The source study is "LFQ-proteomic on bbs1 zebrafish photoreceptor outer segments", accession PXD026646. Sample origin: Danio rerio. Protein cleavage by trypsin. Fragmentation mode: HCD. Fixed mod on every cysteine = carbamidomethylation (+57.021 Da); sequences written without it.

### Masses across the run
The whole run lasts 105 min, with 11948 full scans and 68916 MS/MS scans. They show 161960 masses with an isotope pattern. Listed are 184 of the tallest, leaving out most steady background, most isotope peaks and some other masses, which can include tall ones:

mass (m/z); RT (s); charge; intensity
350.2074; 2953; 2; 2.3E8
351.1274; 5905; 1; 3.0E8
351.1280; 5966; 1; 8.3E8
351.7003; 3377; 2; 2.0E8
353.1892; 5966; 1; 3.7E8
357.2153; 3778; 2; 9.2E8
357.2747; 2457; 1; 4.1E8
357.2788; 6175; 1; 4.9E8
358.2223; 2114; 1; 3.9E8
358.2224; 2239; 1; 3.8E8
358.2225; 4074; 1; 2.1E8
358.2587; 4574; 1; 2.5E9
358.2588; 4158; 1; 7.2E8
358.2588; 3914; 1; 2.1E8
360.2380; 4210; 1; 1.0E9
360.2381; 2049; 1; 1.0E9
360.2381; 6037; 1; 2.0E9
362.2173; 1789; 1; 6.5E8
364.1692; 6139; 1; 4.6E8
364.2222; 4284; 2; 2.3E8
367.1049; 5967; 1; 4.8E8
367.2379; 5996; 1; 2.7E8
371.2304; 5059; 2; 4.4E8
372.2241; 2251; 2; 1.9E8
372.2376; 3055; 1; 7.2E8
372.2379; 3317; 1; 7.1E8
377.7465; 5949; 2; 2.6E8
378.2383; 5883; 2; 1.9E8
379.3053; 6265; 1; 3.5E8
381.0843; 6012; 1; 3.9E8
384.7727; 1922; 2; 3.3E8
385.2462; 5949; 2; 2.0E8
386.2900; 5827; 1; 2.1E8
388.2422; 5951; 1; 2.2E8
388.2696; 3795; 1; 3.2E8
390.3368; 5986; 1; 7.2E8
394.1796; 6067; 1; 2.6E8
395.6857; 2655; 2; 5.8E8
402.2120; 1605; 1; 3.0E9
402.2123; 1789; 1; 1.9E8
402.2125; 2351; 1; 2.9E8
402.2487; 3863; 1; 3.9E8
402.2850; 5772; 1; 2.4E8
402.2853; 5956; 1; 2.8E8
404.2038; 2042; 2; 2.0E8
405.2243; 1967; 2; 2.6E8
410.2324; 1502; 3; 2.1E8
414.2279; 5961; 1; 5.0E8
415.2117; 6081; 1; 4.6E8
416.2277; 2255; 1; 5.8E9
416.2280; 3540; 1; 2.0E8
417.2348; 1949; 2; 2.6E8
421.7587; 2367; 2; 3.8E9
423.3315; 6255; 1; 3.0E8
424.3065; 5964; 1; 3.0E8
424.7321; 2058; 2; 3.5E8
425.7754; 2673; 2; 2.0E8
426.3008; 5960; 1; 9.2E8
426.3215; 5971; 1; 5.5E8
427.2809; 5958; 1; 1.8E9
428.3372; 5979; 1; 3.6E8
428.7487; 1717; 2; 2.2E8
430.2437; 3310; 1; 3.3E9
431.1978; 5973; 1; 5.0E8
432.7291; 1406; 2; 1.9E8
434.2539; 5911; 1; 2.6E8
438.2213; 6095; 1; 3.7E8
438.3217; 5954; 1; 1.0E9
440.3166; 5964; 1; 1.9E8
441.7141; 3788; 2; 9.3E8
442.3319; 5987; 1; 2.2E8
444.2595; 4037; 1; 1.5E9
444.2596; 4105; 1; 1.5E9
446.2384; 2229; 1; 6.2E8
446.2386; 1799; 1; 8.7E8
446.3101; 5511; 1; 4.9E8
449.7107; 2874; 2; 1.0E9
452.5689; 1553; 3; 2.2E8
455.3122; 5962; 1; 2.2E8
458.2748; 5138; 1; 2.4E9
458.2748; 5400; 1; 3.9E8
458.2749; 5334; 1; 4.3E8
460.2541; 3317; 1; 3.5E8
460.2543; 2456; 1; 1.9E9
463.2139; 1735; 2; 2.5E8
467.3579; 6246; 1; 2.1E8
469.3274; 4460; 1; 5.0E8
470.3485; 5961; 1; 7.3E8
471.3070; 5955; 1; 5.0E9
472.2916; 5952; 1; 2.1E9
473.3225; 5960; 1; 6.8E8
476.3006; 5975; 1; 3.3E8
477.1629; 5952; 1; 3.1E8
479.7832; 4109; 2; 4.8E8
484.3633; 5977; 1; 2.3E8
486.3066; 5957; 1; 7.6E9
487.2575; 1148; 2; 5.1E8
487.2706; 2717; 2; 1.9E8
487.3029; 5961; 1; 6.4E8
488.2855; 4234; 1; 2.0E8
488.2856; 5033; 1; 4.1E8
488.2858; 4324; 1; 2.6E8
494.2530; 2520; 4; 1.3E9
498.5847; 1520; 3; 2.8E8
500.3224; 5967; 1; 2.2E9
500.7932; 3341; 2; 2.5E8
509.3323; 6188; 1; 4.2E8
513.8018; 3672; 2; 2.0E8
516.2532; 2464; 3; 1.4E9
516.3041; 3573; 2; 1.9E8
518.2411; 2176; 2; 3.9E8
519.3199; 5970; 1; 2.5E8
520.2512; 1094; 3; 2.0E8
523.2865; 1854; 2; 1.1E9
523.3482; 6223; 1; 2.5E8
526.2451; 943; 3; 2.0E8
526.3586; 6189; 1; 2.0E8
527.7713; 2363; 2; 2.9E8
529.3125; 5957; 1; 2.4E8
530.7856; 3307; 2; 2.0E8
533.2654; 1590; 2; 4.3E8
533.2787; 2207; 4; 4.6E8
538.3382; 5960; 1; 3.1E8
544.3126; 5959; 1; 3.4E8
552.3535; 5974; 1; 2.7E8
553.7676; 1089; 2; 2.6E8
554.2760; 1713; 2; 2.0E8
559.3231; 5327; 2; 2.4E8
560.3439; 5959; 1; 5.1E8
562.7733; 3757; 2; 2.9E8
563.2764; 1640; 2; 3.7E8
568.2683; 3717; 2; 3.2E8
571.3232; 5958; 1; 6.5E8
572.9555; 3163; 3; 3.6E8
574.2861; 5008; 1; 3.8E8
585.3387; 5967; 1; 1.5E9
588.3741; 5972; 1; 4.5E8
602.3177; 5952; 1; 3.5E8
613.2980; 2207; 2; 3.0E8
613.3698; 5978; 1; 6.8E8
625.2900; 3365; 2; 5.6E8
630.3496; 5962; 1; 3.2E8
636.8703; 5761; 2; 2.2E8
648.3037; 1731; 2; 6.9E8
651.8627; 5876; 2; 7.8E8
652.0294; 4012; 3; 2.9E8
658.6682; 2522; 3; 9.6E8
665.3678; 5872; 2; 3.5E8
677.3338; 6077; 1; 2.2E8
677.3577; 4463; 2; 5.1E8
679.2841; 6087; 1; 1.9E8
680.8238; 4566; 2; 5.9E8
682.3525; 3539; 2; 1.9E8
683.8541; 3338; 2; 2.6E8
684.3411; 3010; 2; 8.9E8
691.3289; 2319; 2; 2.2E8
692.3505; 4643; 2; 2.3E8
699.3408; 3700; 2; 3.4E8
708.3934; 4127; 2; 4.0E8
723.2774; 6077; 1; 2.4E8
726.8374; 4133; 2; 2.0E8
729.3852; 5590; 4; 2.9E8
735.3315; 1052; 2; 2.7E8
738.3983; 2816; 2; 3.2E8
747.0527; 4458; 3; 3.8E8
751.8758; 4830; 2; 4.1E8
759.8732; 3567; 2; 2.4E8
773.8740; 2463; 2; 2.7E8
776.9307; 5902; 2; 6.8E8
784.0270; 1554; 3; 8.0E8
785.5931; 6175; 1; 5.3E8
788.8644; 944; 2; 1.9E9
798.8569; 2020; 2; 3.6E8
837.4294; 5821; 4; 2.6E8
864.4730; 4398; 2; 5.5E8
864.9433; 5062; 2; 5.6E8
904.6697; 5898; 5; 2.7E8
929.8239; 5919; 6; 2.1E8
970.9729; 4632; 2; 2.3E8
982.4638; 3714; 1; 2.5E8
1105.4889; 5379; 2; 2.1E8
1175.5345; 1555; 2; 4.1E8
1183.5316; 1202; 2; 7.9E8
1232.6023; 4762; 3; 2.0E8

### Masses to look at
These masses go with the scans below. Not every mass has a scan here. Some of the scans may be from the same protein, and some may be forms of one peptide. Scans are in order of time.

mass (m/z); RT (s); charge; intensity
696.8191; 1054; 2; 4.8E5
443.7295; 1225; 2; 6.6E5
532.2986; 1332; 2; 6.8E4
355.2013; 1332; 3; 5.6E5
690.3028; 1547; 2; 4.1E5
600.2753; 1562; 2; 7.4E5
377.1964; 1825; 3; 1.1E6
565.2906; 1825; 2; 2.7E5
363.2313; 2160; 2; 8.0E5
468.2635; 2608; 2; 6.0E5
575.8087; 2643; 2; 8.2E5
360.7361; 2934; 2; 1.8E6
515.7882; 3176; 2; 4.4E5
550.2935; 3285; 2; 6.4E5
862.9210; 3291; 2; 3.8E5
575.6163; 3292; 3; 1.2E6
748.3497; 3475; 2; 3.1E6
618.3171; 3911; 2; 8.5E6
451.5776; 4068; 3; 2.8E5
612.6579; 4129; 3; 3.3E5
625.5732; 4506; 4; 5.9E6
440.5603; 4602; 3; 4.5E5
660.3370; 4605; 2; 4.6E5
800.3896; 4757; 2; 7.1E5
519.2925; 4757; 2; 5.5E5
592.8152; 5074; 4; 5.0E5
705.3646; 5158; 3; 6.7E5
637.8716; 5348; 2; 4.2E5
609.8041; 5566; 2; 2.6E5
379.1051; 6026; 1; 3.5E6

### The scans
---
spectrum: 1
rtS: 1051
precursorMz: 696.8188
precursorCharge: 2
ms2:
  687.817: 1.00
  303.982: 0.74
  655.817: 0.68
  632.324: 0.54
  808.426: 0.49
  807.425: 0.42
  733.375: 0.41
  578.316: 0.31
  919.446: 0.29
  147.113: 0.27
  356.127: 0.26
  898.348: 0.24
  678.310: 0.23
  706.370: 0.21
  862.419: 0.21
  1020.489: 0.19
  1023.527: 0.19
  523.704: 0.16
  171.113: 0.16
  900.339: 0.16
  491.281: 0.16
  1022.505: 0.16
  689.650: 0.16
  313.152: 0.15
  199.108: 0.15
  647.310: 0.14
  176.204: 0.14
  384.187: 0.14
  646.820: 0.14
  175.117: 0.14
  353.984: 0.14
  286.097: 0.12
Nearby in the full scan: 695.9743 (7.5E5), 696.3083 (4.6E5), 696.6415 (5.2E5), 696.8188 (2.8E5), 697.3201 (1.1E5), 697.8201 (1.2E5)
Fragment assignments:
147.113: y1
356.127: b3-17
632.324: y6
687.817: p-18^2
733.375: y7
862.419: y8
919.446: y9
1020.489: y10
First choice: QPM[Oxidation]TGETPTGTEK (0.99)
Protein: Solute carrier family 3 member 2a (slc3a2a, F1QSI9)

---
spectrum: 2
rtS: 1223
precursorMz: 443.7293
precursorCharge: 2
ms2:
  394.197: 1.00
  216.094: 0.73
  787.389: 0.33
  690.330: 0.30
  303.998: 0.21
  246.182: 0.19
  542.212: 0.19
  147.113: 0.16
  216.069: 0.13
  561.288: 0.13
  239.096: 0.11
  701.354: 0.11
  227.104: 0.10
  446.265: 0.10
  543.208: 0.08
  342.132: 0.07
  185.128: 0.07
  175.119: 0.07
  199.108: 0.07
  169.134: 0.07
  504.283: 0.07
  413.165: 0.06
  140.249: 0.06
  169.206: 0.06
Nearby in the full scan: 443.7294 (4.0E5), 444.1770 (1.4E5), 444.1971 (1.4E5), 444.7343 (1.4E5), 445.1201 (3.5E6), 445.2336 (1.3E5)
Fragment assignments:
147.113: y1
169.134: a2
199.108: PE-28 internal
227.104: PE internal
246.182: y2
342.132: PED internal
394.197: y7^2
413.165: PEDA internal
446.265: y4
542.212: PEDAE internal
561.288: y5
690.330: y6
787.389: y7
First choice: VPEDAEVK (0.98)
Protein: Solute carrier family 3 member 2a (slc3a2a, F1QSI9)

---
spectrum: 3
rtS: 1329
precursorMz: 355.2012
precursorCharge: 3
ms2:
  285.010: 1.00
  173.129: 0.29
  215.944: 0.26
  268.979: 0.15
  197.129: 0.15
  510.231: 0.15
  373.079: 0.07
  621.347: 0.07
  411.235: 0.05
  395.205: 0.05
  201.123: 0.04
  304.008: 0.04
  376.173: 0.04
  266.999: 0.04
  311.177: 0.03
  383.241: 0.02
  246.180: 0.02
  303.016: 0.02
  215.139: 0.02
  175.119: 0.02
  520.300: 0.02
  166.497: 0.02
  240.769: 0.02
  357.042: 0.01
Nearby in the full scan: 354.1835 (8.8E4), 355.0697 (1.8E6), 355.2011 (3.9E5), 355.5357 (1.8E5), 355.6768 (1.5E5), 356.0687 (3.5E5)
Fragment assignments:
215.139: a2
246.180: y2
311.177: y5^2
383.241: y3
411.235: y7^2
520.300: y4
621.347: y5
First choice: EISITHHVK (0.90)
Protein: Ribosomal protein S6 kinase (rps6ka3a, A0A0R4ID09)

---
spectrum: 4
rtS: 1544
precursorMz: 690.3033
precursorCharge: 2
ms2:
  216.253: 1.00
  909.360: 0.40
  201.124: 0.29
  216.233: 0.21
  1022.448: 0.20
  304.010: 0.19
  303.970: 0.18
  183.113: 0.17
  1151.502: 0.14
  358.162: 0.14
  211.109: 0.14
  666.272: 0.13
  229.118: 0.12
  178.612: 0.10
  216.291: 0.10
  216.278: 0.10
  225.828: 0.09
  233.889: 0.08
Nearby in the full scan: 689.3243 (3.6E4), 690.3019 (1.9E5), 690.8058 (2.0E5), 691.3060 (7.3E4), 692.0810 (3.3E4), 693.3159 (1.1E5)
Fragment assignments:
201.124: a2
211.109: b2-18
229.118: b2
358.162: b3
666.272: y5
909.360: y7
1022.448: y8
1151.502: y9
First choice: EVELNEM[Oxidation]DQEK (0.90)
Protein: Solute carrier family 3 member 2a (slc3a2a, F1QSI9)

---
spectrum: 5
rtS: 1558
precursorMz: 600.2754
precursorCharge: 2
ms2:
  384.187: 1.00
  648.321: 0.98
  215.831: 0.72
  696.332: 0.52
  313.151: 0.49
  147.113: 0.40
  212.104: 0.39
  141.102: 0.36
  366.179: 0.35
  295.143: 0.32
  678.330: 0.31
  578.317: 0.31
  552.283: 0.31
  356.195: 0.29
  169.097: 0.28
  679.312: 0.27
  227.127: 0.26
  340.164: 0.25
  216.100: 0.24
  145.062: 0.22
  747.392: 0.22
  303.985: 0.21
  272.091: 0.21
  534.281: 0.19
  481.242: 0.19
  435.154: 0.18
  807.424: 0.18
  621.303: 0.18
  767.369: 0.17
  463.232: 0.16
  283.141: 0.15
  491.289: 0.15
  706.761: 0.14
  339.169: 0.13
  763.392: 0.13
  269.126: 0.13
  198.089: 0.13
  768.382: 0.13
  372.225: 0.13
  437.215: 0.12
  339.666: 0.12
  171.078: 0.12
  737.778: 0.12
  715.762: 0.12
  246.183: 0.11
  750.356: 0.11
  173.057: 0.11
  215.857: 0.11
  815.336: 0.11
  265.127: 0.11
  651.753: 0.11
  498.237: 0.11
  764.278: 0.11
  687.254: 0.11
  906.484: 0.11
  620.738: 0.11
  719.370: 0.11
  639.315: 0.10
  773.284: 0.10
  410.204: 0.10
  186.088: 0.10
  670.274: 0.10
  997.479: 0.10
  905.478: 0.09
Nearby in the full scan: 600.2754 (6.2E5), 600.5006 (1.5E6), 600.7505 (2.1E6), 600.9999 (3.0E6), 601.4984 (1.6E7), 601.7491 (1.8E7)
Fragment assignments:
147.113: y1
272.091: b3-18
435.154: b4-18
648.321: y6
747.392: y7
997.479: y9
First choice: DSSYVPTSSEK (0.90)
Protein: Integrin beta-8 isoform X1 (itgb8, A0AC58HZQ0)

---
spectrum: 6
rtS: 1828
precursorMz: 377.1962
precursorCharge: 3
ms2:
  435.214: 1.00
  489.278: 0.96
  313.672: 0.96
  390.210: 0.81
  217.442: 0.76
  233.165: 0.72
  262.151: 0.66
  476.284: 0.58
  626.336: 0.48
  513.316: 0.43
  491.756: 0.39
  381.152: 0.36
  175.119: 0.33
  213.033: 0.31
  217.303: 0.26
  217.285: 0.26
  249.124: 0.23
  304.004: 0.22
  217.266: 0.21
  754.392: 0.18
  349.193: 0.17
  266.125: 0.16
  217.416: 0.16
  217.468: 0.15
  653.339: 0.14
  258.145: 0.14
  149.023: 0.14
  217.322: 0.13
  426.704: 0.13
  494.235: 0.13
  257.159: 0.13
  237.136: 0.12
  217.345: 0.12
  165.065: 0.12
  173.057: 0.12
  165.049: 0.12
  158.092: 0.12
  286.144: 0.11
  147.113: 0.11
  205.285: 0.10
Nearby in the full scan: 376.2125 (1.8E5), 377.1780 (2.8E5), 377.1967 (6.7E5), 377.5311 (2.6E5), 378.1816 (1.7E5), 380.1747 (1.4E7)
Fragment assignments:
158.092: y1-17
173.057: DG internal
175.119: y1
233.165: a2
237.136: HV internal
266.125: GAH internal
313.672: y5^2
349.193: y6^2
381.152: DGAH internal
390.210: y3
426.704: y8-17^2
435.214: y8^2
489.278: y4
491.756: y9^2
626.336: y5
754.392: y7
First choice: FLDGAHVSQR (0.99)
Protein: Integrin beta-8 isoform X1 (itgb8, A0AC58HZQ0)

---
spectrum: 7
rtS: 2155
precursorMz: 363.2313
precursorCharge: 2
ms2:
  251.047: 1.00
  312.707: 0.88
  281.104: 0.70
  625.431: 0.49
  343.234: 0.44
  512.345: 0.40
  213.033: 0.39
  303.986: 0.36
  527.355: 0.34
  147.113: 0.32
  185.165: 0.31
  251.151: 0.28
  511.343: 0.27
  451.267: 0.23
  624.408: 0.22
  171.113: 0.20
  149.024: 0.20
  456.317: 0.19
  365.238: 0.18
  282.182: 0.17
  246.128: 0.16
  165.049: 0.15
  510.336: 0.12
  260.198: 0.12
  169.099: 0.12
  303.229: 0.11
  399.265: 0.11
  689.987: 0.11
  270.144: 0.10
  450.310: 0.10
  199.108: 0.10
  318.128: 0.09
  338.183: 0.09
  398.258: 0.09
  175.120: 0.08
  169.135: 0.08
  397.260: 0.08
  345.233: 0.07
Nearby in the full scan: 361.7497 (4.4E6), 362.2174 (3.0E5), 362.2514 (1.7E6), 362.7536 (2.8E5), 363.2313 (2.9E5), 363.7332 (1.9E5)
Fragment assignments:
147.113: y1
171.113: a2
199.108: b2
270.144: b3
282.182: PAL internal
312.707: y6^2
343.234: y3
456.317: y4
527.355: y5
624.408: y6
First choice: TPALPVK (0.99)
Protein: Solute carrier family 3 member 2a (slc3a2a, F1QSI9)

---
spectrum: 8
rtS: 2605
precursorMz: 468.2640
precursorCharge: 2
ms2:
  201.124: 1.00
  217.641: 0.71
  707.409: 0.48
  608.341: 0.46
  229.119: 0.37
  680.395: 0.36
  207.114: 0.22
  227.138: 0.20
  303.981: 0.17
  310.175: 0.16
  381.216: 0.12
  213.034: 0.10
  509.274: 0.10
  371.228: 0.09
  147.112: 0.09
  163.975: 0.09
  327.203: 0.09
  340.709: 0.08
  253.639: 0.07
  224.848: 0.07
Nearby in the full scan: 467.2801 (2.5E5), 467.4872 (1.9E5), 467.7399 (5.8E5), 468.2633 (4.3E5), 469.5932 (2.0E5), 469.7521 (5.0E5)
Fragment assignments:
147.112: y1
201.124: a2
229.119: b2
310.175: y2
327.203: VVQ internal
381.216: y3
509.274: y4
608.341: y5
707.409: y6
First choice: DLVVQAYK (0.99)
Protein: Integrin beta-8 isoform X1 (itgb8, A0AC58HZQ0)

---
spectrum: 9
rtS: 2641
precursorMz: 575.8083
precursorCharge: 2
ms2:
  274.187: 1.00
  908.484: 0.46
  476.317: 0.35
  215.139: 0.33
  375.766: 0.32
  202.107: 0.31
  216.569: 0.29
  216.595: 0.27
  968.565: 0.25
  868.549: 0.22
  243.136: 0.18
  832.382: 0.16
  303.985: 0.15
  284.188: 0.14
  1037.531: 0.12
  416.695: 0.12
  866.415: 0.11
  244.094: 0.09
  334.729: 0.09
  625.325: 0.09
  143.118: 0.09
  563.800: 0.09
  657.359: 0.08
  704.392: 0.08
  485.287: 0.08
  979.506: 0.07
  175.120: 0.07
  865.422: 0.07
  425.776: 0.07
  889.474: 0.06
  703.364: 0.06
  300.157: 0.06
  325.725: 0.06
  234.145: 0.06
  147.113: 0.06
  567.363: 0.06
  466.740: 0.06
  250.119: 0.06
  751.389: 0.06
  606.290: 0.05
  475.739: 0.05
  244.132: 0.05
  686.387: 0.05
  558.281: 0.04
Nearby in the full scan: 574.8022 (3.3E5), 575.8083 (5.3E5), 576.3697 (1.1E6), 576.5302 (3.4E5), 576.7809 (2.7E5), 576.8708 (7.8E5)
Fragment assignments:
147.113: y1
215.139: a2
234.145: y2
243.136: b2
300.157: b3
686.387: y6-18
704.392: y6
908.484: y8
1037.531: y9
First choice: IEGFQTQISK (0.90)
Protein: Proteasome activator complex subunit 1 (psme1, Q9PTH5)

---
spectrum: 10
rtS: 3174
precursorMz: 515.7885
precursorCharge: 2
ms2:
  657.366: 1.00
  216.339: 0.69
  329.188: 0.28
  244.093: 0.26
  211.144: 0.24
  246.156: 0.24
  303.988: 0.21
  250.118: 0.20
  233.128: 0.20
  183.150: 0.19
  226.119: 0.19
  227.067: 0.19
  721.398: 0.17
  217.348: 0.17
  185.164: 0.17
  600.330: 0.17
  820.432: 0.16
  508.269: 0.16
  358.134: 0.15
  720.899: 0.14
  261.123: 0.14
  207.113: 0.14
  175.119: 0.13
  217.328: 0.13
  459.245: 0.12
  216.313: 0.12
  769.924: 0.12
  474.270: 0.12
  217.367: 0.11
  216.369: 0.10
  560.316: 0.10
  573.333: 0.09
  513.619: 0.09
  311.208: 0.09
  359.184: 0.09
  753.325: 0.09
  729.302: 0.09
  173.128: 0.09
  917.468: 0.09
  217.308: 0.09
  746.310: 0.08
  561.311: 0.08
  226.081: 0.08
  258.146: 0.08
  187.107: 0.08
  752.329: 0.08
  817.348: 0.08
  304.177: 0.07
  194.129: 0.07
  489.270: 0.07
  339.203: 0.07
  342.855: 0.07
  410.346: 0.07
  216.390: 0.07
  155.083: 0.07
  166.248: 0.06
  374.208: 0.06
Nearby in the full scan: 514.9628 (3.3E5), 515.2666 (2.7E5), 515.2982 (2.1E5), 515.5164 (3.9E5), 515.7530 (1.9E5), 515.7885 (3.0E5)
Fragment assignments:
175.119: y1
183.150: a2
211.144: b2
226.119: PAG internal
258.146: GLS internal
329.188: y7^2
339.203: PAGL internal
374.208: b3
459.245: y9^2
560.316: y6
657.366: y7
820.432: y8
First choice: LPYPAGLSGR (0.99)
Protein: Solute carrier family 3 member 2a (slc3a2a, F1QSI9)

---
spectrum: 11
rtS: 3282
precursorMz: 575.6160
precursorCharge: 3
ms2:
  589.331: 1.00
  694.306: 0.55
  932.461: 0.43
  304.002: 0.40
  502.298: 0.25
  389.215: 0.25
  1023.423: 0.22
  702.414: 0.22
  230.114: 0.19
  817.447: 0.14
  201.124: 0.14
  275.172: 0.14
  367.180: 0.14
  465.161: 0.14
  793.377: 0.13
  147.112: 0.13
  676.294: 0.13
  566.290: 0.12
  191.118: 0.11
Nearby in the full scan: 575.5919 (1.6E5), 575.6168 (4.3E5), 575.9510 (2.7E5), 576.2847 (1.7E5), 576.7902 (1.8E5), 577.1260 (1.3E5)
Fragment assignments:
147.112: y1
201.124: LS internal
275.172: y3
389.215: y4
465.161: YDDA internal
502.298: y5
589.331: y6
676.294: b6-18
694.306: b6
702.414: y7
793.377: b7
817.447: y8
932.461: y9
1023.423: b9
First choice: TKYDDAVDDLSLNAGK (0.99)
Protein: hexokinase (hk1, Q7ZUM3)

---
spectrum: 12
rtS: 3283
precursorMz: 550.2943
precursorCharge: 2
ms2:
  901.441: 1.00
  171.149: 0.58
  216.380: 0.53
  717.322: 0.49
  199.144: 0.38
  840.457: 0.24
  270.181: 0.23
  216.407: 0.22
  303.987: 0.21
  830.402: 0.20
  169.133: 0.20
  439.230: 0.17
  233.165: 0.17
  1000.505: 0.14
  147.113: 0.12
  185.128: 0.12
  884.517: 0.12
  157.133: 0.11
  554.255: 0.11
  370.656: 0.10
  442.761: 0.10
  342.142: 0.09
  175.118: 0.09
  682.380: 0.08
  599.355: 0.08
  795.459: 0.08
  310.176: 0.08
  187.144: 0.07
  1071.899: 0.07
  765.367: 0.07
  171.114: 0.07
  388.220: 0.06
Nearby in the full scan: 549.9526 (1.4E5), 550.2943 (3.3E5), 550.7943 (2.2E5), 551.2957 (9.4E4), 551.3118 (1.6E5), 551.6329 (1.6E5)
Fragment assignments:
157.133: AI-28 internal
171.114: VA internal
171.149: a2
175.118: y1
185.128: AI internal
199.144: b2
270.181: b3
439.230: y3
554.255: y4
717.322: y5
830.402: y6
901.441: y7
1000.505: y8
First choice: VVAIYDYTR (0.99)
Protein: Abl interactor 2b isoform X1 (abi2b, I3ITI8)

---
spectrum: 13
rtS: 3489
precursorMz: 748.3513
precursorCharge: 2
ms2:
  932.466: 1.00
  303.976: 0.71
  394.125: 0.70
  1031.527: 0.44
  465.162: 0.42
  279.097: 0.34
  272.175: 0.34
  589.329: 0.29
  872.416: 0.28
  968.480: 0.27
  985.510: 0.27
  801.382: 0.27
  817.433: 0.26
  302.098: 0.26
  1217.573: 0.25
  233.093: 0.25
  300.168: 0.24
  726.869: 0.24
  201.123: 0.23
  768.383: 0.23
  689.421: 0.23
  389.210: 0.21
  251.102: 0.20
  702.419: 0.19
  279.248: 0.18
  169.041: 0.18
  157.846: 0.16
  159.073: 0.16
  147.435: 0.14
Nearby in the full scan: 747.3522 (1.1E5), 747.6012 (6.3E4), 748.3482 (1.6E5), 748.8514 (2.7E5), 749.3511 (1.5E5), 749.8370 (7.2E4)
Against scan 11, this peptide measures about 229.14 Da lighter. Recurring here: scan 11's y4, y6, y7, y8 and y9. Moved by the same mass: that scan's b6 to 465.162 (b4 here).
Fragment assignments:
201.123: LS internal
251.102: a2
279.097: b2
302.098: DDA internal
389.210: y4
394.125: b3
465.162: b4
589.329: y6
702.419: y7
817.433: y8
932.466: y9
1031.527: y10
First choice: YDDAVDDLSLNAGK (0.99)
Protein: hexokinase (hk1, Q7ZUM3)

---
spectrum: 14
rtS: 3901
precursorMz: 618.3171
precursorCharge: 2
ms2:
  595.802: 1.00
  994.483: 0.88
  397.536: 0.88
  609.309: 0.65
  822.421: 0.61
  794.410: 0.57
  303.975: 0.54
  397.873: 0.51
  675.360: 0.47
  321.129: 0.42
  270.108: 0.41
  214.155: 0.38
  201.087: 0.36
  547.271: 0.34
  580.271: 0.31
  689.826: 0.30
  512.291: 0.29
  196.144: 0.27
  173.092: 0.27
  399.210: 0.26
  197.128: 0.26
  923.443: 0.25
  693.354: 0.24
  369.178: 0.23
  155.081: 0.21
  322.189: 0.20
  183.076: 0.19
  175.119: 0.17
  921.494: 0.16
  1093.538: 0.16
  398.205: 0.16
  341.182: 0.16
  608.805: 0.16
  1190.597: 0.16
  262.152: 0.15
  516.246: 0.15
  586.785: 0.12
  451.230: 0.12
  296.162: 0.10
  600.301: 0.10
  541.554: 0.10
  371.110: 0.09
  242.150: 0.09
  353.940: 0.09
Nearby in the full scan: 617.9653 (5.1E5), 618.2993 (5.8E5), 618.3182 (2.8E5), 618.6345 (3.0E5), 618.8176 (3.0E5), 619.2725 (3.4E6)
Fragment assignments:
175.119: y1
214.155: a2
242.150: b2
296.162: b3-17
322.189: y2
451.230: y3
580.271: y4
609.309: p-18^2
693.354: y5
794.410: y6
923.443: y7
994.483: y8
First choice: QIAETLEEFR (0.99)
Protein: hexokinase (hk1, Q7ZUM3)

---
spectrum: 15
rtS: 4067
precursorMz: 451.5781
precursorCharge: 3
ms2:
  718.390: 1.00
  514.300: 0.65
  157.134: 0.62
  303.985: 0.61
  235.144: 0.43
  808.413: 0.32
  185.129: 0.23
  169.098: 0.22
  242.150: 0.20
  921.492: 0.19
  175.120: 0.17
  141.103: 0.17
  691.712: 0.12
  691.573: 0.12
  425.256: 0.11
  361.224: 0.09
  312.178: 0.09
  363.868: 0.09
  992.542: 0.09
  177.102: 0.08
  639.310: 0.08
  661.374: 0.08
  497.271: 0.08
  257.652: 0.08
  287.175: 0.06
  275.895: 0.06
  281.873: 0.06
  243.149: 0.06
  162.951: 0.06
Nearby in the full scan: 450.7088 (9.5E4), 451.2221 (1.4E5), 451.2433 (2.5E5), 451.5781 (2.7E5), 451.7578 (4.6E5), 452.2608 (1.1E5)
Fragment assignments:
175.120: y1
235.144: a2
242.150: AIG internal
312.178: y2
363.868: y9^3
425.256: y3
808.413: y6
921.492: y7
992.542: y8
First choice: YVPAIGYYIHR as its M+1 isotope (0.99)
Protein: Probable serine carboxypeptidase CPVL (cpvl, Q7ZU43)

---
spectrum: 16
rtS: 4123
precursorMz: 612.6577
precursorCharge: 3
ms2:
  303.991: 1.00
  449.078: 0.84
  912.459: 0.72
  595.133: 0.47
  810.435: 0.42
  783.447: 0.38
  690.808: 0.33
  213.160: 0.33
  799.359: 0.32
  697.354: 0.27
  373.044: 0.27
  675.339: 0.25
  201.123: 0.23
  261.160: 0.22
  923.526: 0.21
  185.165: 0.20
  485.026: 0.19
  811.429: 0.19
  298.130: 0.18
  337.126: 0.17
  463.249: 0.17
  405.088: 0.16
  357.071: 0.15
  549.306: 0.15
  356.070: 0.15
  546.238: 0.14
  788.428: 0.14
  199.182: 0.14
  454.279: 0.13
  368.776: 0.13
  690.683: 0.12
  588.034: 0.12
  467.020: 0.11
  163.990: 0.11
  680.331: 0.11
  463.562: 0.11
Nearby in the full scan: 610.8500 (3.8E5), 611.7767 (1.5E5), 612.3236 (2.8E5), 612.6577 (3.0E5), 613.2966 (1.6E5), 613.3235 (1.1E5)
Fragment assignments:
201.123: a2
454.279: y4
680.331: b6-17
697.354: b6
799.359: y7
810.435: b7
912.459: y8
923.526: b8
First choice: DLKPENILLDDDGHIK as its M+1 isotope (0.90)
Protein: Ribosomal protein S6 kinase (rps6ka3a, A0A0R4ID09)

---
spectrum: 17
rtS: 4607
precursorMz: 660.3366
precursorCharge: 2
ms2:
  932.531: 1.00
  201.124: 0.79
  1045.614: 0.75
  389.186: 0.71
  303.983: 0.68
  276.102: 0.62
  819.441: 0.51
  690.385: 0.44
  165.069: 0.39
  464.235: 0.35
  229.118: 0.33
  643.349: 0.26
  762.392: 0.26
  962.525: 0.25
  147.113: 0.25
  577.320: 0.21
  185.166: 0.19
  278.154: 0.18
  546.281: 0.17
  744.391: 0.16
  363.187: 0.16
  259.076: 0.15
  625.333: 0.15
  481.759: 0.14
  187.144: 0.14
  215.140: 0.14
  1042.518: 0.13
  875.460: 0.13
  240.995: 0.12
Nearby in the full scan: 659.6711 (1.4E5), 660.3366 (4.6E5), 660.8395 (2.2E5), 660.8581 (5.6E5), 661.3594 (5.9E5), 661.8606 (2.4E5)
Fragment assignments:
147.113: y1
201.124: a2
229.118: b2
278.154: y2
481.759: y8^2
546.281: y9^2
625.333: y5
744.391: y6-18
762.392: y6
962.525: y8
1042.518: b9
First choice: DLESLHSFIMK (0.99)
Protein: Thioredoxin domain-containing protein 5 (txndc5, F1R184)

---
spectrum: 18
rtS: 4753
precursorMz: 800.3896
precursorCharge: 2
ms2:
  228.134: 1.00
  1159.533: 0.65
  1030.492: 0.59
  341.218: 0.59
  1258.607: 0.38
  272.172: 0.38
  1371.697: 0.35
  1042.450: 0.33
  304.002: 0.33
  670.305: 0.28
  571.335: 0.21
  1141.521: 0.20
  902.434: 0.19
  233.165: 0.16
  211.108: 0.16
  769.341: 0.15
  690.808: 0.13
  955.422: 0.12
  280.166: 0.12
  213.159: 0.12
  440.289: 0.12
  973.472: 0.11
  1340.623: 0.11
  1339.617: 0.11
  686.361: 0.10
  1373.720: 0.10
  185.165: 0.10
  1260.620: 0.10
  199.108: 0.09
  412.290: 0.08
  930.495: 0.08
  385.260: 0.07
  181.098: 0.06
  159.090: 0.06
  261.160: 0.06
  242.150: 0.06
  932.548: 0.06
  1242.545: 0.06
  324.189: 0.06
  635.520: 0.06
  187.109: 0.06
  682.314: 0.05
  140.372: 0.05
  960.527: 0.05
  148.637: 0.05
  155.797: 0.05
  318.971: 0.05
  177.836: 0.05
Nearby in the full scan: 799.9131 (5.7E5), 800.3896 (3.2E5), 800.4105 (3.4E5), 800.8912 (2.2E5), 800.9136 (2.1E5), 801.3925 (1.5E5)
Fragment assignments:
159.090: Imm-W
233.165: a2
261.160: b2
670.305: y12^2
682.314: y6
769.341: y7
955.422: y8
1042.450: y9
1141.521: y10
1242.545: y11
1339.617: y12
1340.623: y12 13C
First choice: FLPTVSWSGADEYK (0.99)
Protein: Probable serine carboxypeptidase CPVL (cpvl, Q7ZU43)

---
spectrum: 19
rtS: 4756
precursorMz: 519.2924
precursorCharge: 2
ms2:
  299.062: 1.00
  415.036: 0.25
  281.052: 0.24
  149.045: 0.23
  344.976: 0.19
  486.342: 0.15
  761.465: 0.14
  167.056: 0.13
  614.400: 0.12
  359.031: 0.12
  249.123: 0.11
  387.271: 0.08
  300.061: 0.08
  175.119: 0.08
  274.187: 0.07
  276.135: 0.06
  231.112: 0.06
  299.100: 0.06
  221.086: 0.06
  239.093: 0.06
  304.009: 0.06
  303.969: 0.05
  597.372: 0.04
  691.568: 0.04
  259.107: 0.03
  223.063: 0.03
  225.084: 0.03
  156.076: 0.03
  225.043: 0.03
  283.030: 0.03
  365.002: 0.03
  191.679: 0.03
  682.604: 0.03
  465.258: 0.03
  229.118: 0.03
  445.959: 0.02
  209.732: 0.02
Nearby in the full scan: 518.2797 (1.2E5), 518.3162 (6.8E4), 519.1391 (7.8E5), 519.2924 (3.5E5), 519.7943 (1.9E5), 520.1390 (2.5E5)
Fragment assignments:
175.119: y1
249.123: a2
259.107: b2-18
274.187: y2
387.271: y3
486.342: y4
597.372: y5-17
614.400: y5
761.465: y6
First choice: EFFQVIVR (0.99)
Protein: Probable serine carboxypeptidase CPVL (cpvl, Q7ZU43)

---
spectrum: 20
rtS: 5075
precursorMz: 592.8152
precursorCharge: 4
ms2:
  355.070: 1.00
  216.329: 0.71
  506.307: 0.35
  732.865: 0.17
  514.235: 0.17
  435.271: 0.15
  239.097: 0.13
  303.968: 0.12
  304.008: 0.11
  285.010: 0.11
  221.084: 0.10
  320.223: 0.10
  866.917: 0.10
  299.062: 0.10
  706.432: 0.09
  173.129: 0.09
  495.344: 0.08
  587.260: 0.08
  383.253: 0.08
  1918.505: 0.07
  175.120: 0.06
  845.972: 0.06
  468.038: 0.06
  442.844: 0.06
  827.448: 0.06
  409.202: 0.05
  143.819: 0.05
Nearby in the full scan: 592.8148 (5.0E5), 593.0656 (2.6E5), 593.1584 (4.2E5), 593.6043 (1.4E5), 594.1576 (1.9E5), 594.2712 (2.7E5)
Fragment assignments:
173.129: a2
175.120: y1
435.271: y3
506.307: y4
706.432: y6
732.865: b13^2
866.917: b16-17^2
First choice: SLLHGEYVNLHNSPTSLAFLR (0.90)
Protein: Solute carrier family 3 member 2a (slc3a2a, F1QSI9)

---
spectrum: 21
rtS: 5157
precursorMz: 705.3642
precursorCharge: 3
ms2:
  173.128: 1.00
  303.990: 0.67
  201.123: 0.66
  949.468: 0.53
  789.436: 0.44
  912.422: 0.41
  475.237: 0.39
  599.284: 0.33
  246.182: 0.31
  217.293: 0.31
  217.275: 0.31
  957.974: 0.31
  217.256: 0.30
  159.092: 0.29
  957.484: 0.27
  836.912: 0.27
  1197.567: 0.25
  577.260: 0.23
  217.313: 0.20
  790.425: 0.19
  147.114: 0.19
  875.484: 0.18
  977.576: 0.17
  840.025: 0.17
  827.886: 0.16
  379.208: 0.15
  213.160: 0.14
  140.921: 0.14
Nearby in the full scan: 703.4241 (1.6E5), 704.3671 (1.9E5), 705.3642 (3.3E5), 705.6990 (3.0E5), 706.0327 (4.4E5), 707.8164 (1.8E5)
Fragment assignments:
147.114: y1
173.128: a2
201.123: b2
213.160: IV internal
246.182: y2
379.208: LQH internal
475.237: y8^2
789.436: y7
836.912: y15^2
949.468: y8
957.484: y17^2
First choice: SILQHLGLDSTCDDSIIVK (0.90)
Protein: hexokinase (hk1, Q7ZUM3)

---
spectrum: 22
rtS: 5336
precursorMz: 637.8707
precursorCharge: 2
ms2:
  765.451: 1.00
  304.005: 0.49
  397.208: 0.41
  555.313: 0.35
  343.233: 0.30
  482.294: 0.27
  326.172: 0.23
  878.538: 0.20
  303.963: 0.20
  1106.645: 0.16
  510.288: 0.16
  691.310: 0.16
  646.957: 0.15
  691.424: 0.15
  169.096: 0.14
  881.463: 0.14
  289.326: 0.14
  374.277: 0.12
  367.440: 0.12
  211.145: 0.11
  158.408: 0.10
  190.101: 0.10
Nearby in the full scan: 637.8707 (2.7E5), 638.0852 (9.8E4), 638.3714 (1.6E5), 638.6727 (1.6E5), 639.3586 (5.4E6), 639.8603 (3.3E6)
Fragment assignments:
169.096: b2
211.145: PL internal
326.172: PLD internal
343.233: y3
397.208: b4
482.294: a5
510.288: b5
555.313: y5
765.451: y7
878.538: y8
1106.645: y10
First choice: APLDIPIPDPVK (0.90)
Protein: Proteasome activator complex subunit 1 (psme1, Q9PTH5)

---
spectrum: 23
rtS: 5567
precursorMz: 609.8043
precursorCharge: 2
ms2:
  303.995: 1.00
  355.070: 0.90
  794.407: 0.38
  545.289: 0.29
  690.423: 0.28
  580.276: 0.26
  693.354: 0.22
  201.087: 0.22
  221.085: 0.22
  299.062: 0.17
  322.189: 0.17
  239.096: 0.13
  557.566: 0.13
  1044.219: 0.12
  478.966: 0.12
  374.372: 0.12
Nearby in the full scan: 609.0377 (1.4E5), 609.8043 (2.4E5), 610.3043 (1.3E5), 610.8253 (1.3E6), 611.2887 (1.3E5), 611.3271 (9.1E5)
Relative to scan 14, the neutral mass is about 17.03 Da lighter. Recurring here: scan 14's y2, y4, y5 and y6.
Fragment assignments:
322.189: y2
545.289: y9-18^2
580.276: y4
693.354: y5
794.407: y6
First choice: [Gln->pyro-Glu]-QIAETLEEFR (0.90)
Protein: hexokinase (hk1, Q7ZUM3)

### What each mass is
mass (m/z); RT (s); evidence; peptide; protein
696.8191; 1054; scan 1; QPM[Oxidation]TGETPTGTEK; slc3a2a
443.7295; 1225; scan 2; VPEDAEVK; slc3a2a
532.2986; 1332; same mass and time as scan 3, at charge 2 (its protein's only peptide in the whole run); EISITHHVK; rps6ka3a (rests on one peptide)
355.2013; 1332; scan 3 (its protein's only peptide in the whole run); EISITHHVK; rps6ka3a (rests on one peptide)
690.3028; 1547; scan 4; EVELNEM[Oxidation]DQEK; slc3a2a
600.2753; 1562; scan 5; DSSYVPTSSEK; itgb8
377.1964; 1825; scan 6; FLDGAHVSQR; itgb8
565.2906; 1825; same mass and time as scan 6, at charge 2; FLDGAHVSQR; itgb8
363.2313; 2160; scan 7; TPALPVK; slc3a2a
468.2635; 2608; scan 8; DLVVQAYK; itgb8
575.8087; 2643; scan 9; IEGFQTQISK; psme1
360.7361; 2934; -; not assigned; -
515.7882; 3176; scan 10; LPYPAGLSGR; slc3a2a
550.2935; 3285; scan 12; VVAIYDYTR; abi2b
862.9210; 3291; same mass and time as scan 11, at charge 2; TKYDDAVDDLSLNAGK; hk1
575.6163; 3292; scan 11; TKYDDAVDDLSLNAGK; hk1
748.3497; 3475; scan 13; YDDAVDDLSLNAGK; hk1
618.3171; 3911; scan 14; QIAETLEEFR; hk1
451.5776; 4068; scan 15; YVPAIGYYIHR as its M+1 isotope; cpvl
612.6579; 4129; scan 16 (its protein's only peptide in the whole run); DLKPENILLDDDGHIK as its M+1 isotope; rps6ka3a (rests on one peptide)
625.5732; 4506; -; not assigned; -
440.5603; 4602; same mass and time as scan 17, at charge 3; DLESLHSFIMK; txndc5
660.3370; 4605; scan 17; DLESLHSFIMK; txndc5
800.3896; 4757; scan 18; FLPTVSWSGADEYK; cpvl
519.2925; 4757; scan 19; EFFQVIVR; cpvl
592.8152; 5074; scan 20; SLLHGEYVNLHNSPTSLAFLR; slc3a2a
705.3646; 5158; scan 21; SILQHLGLDSTCDDSIIVK; hk1
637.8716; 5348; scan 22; APLDIPIPDPVK; psme1
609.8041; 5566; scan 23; [Gln->pyro-Glu]-QIAETLEEFR; hk1
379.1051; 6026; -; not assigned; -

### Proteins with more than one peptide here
- Scans 1, 2, 4, 7, 10 and 20: 6 peptides of Solute carrier family 3 member 2a (slc3a2a, F1QSI9). These scans cover residues 9-32, 40-47, 288-297, 329-335 and 395-415 of its 485 residues.
- Scans 3 and 16: 2 peptides of Ribosomal protein S6 kinase (rps6ka3a, A0A0R4ID09). These scans cover residues 40-48 and 184-199 of its 733 residues.
- Scans 5, 6 and 8: 3 peptides of Integrin beta-8 isoform X1 (itgb8, A0AC58HZQ0). These scans cover residues 63-72, 364-371 and 736-746 of its 779 residues.
- Scans 9 and 22: 2 peptides of Proteasome activator complex subunit 1 (psme1, Q9PTH5). These scans cover residues 58-69 and 164-173 of its 248 residues.
- Scans 11, 13, 14, 21 and 23: 4 peptides of hexokinase (hk1, Q7ZUM3). These scans cover residues 469-478, 723-738 and 802-820 of its 918 residues.
- Scans 15, 18 and 19: 3 peptides of Probable serine carboxypeptidase CPVL (cpvl, Q7ZU43). These scans cover residues 213-223, 403-416 and 441-448 of its 478 residues.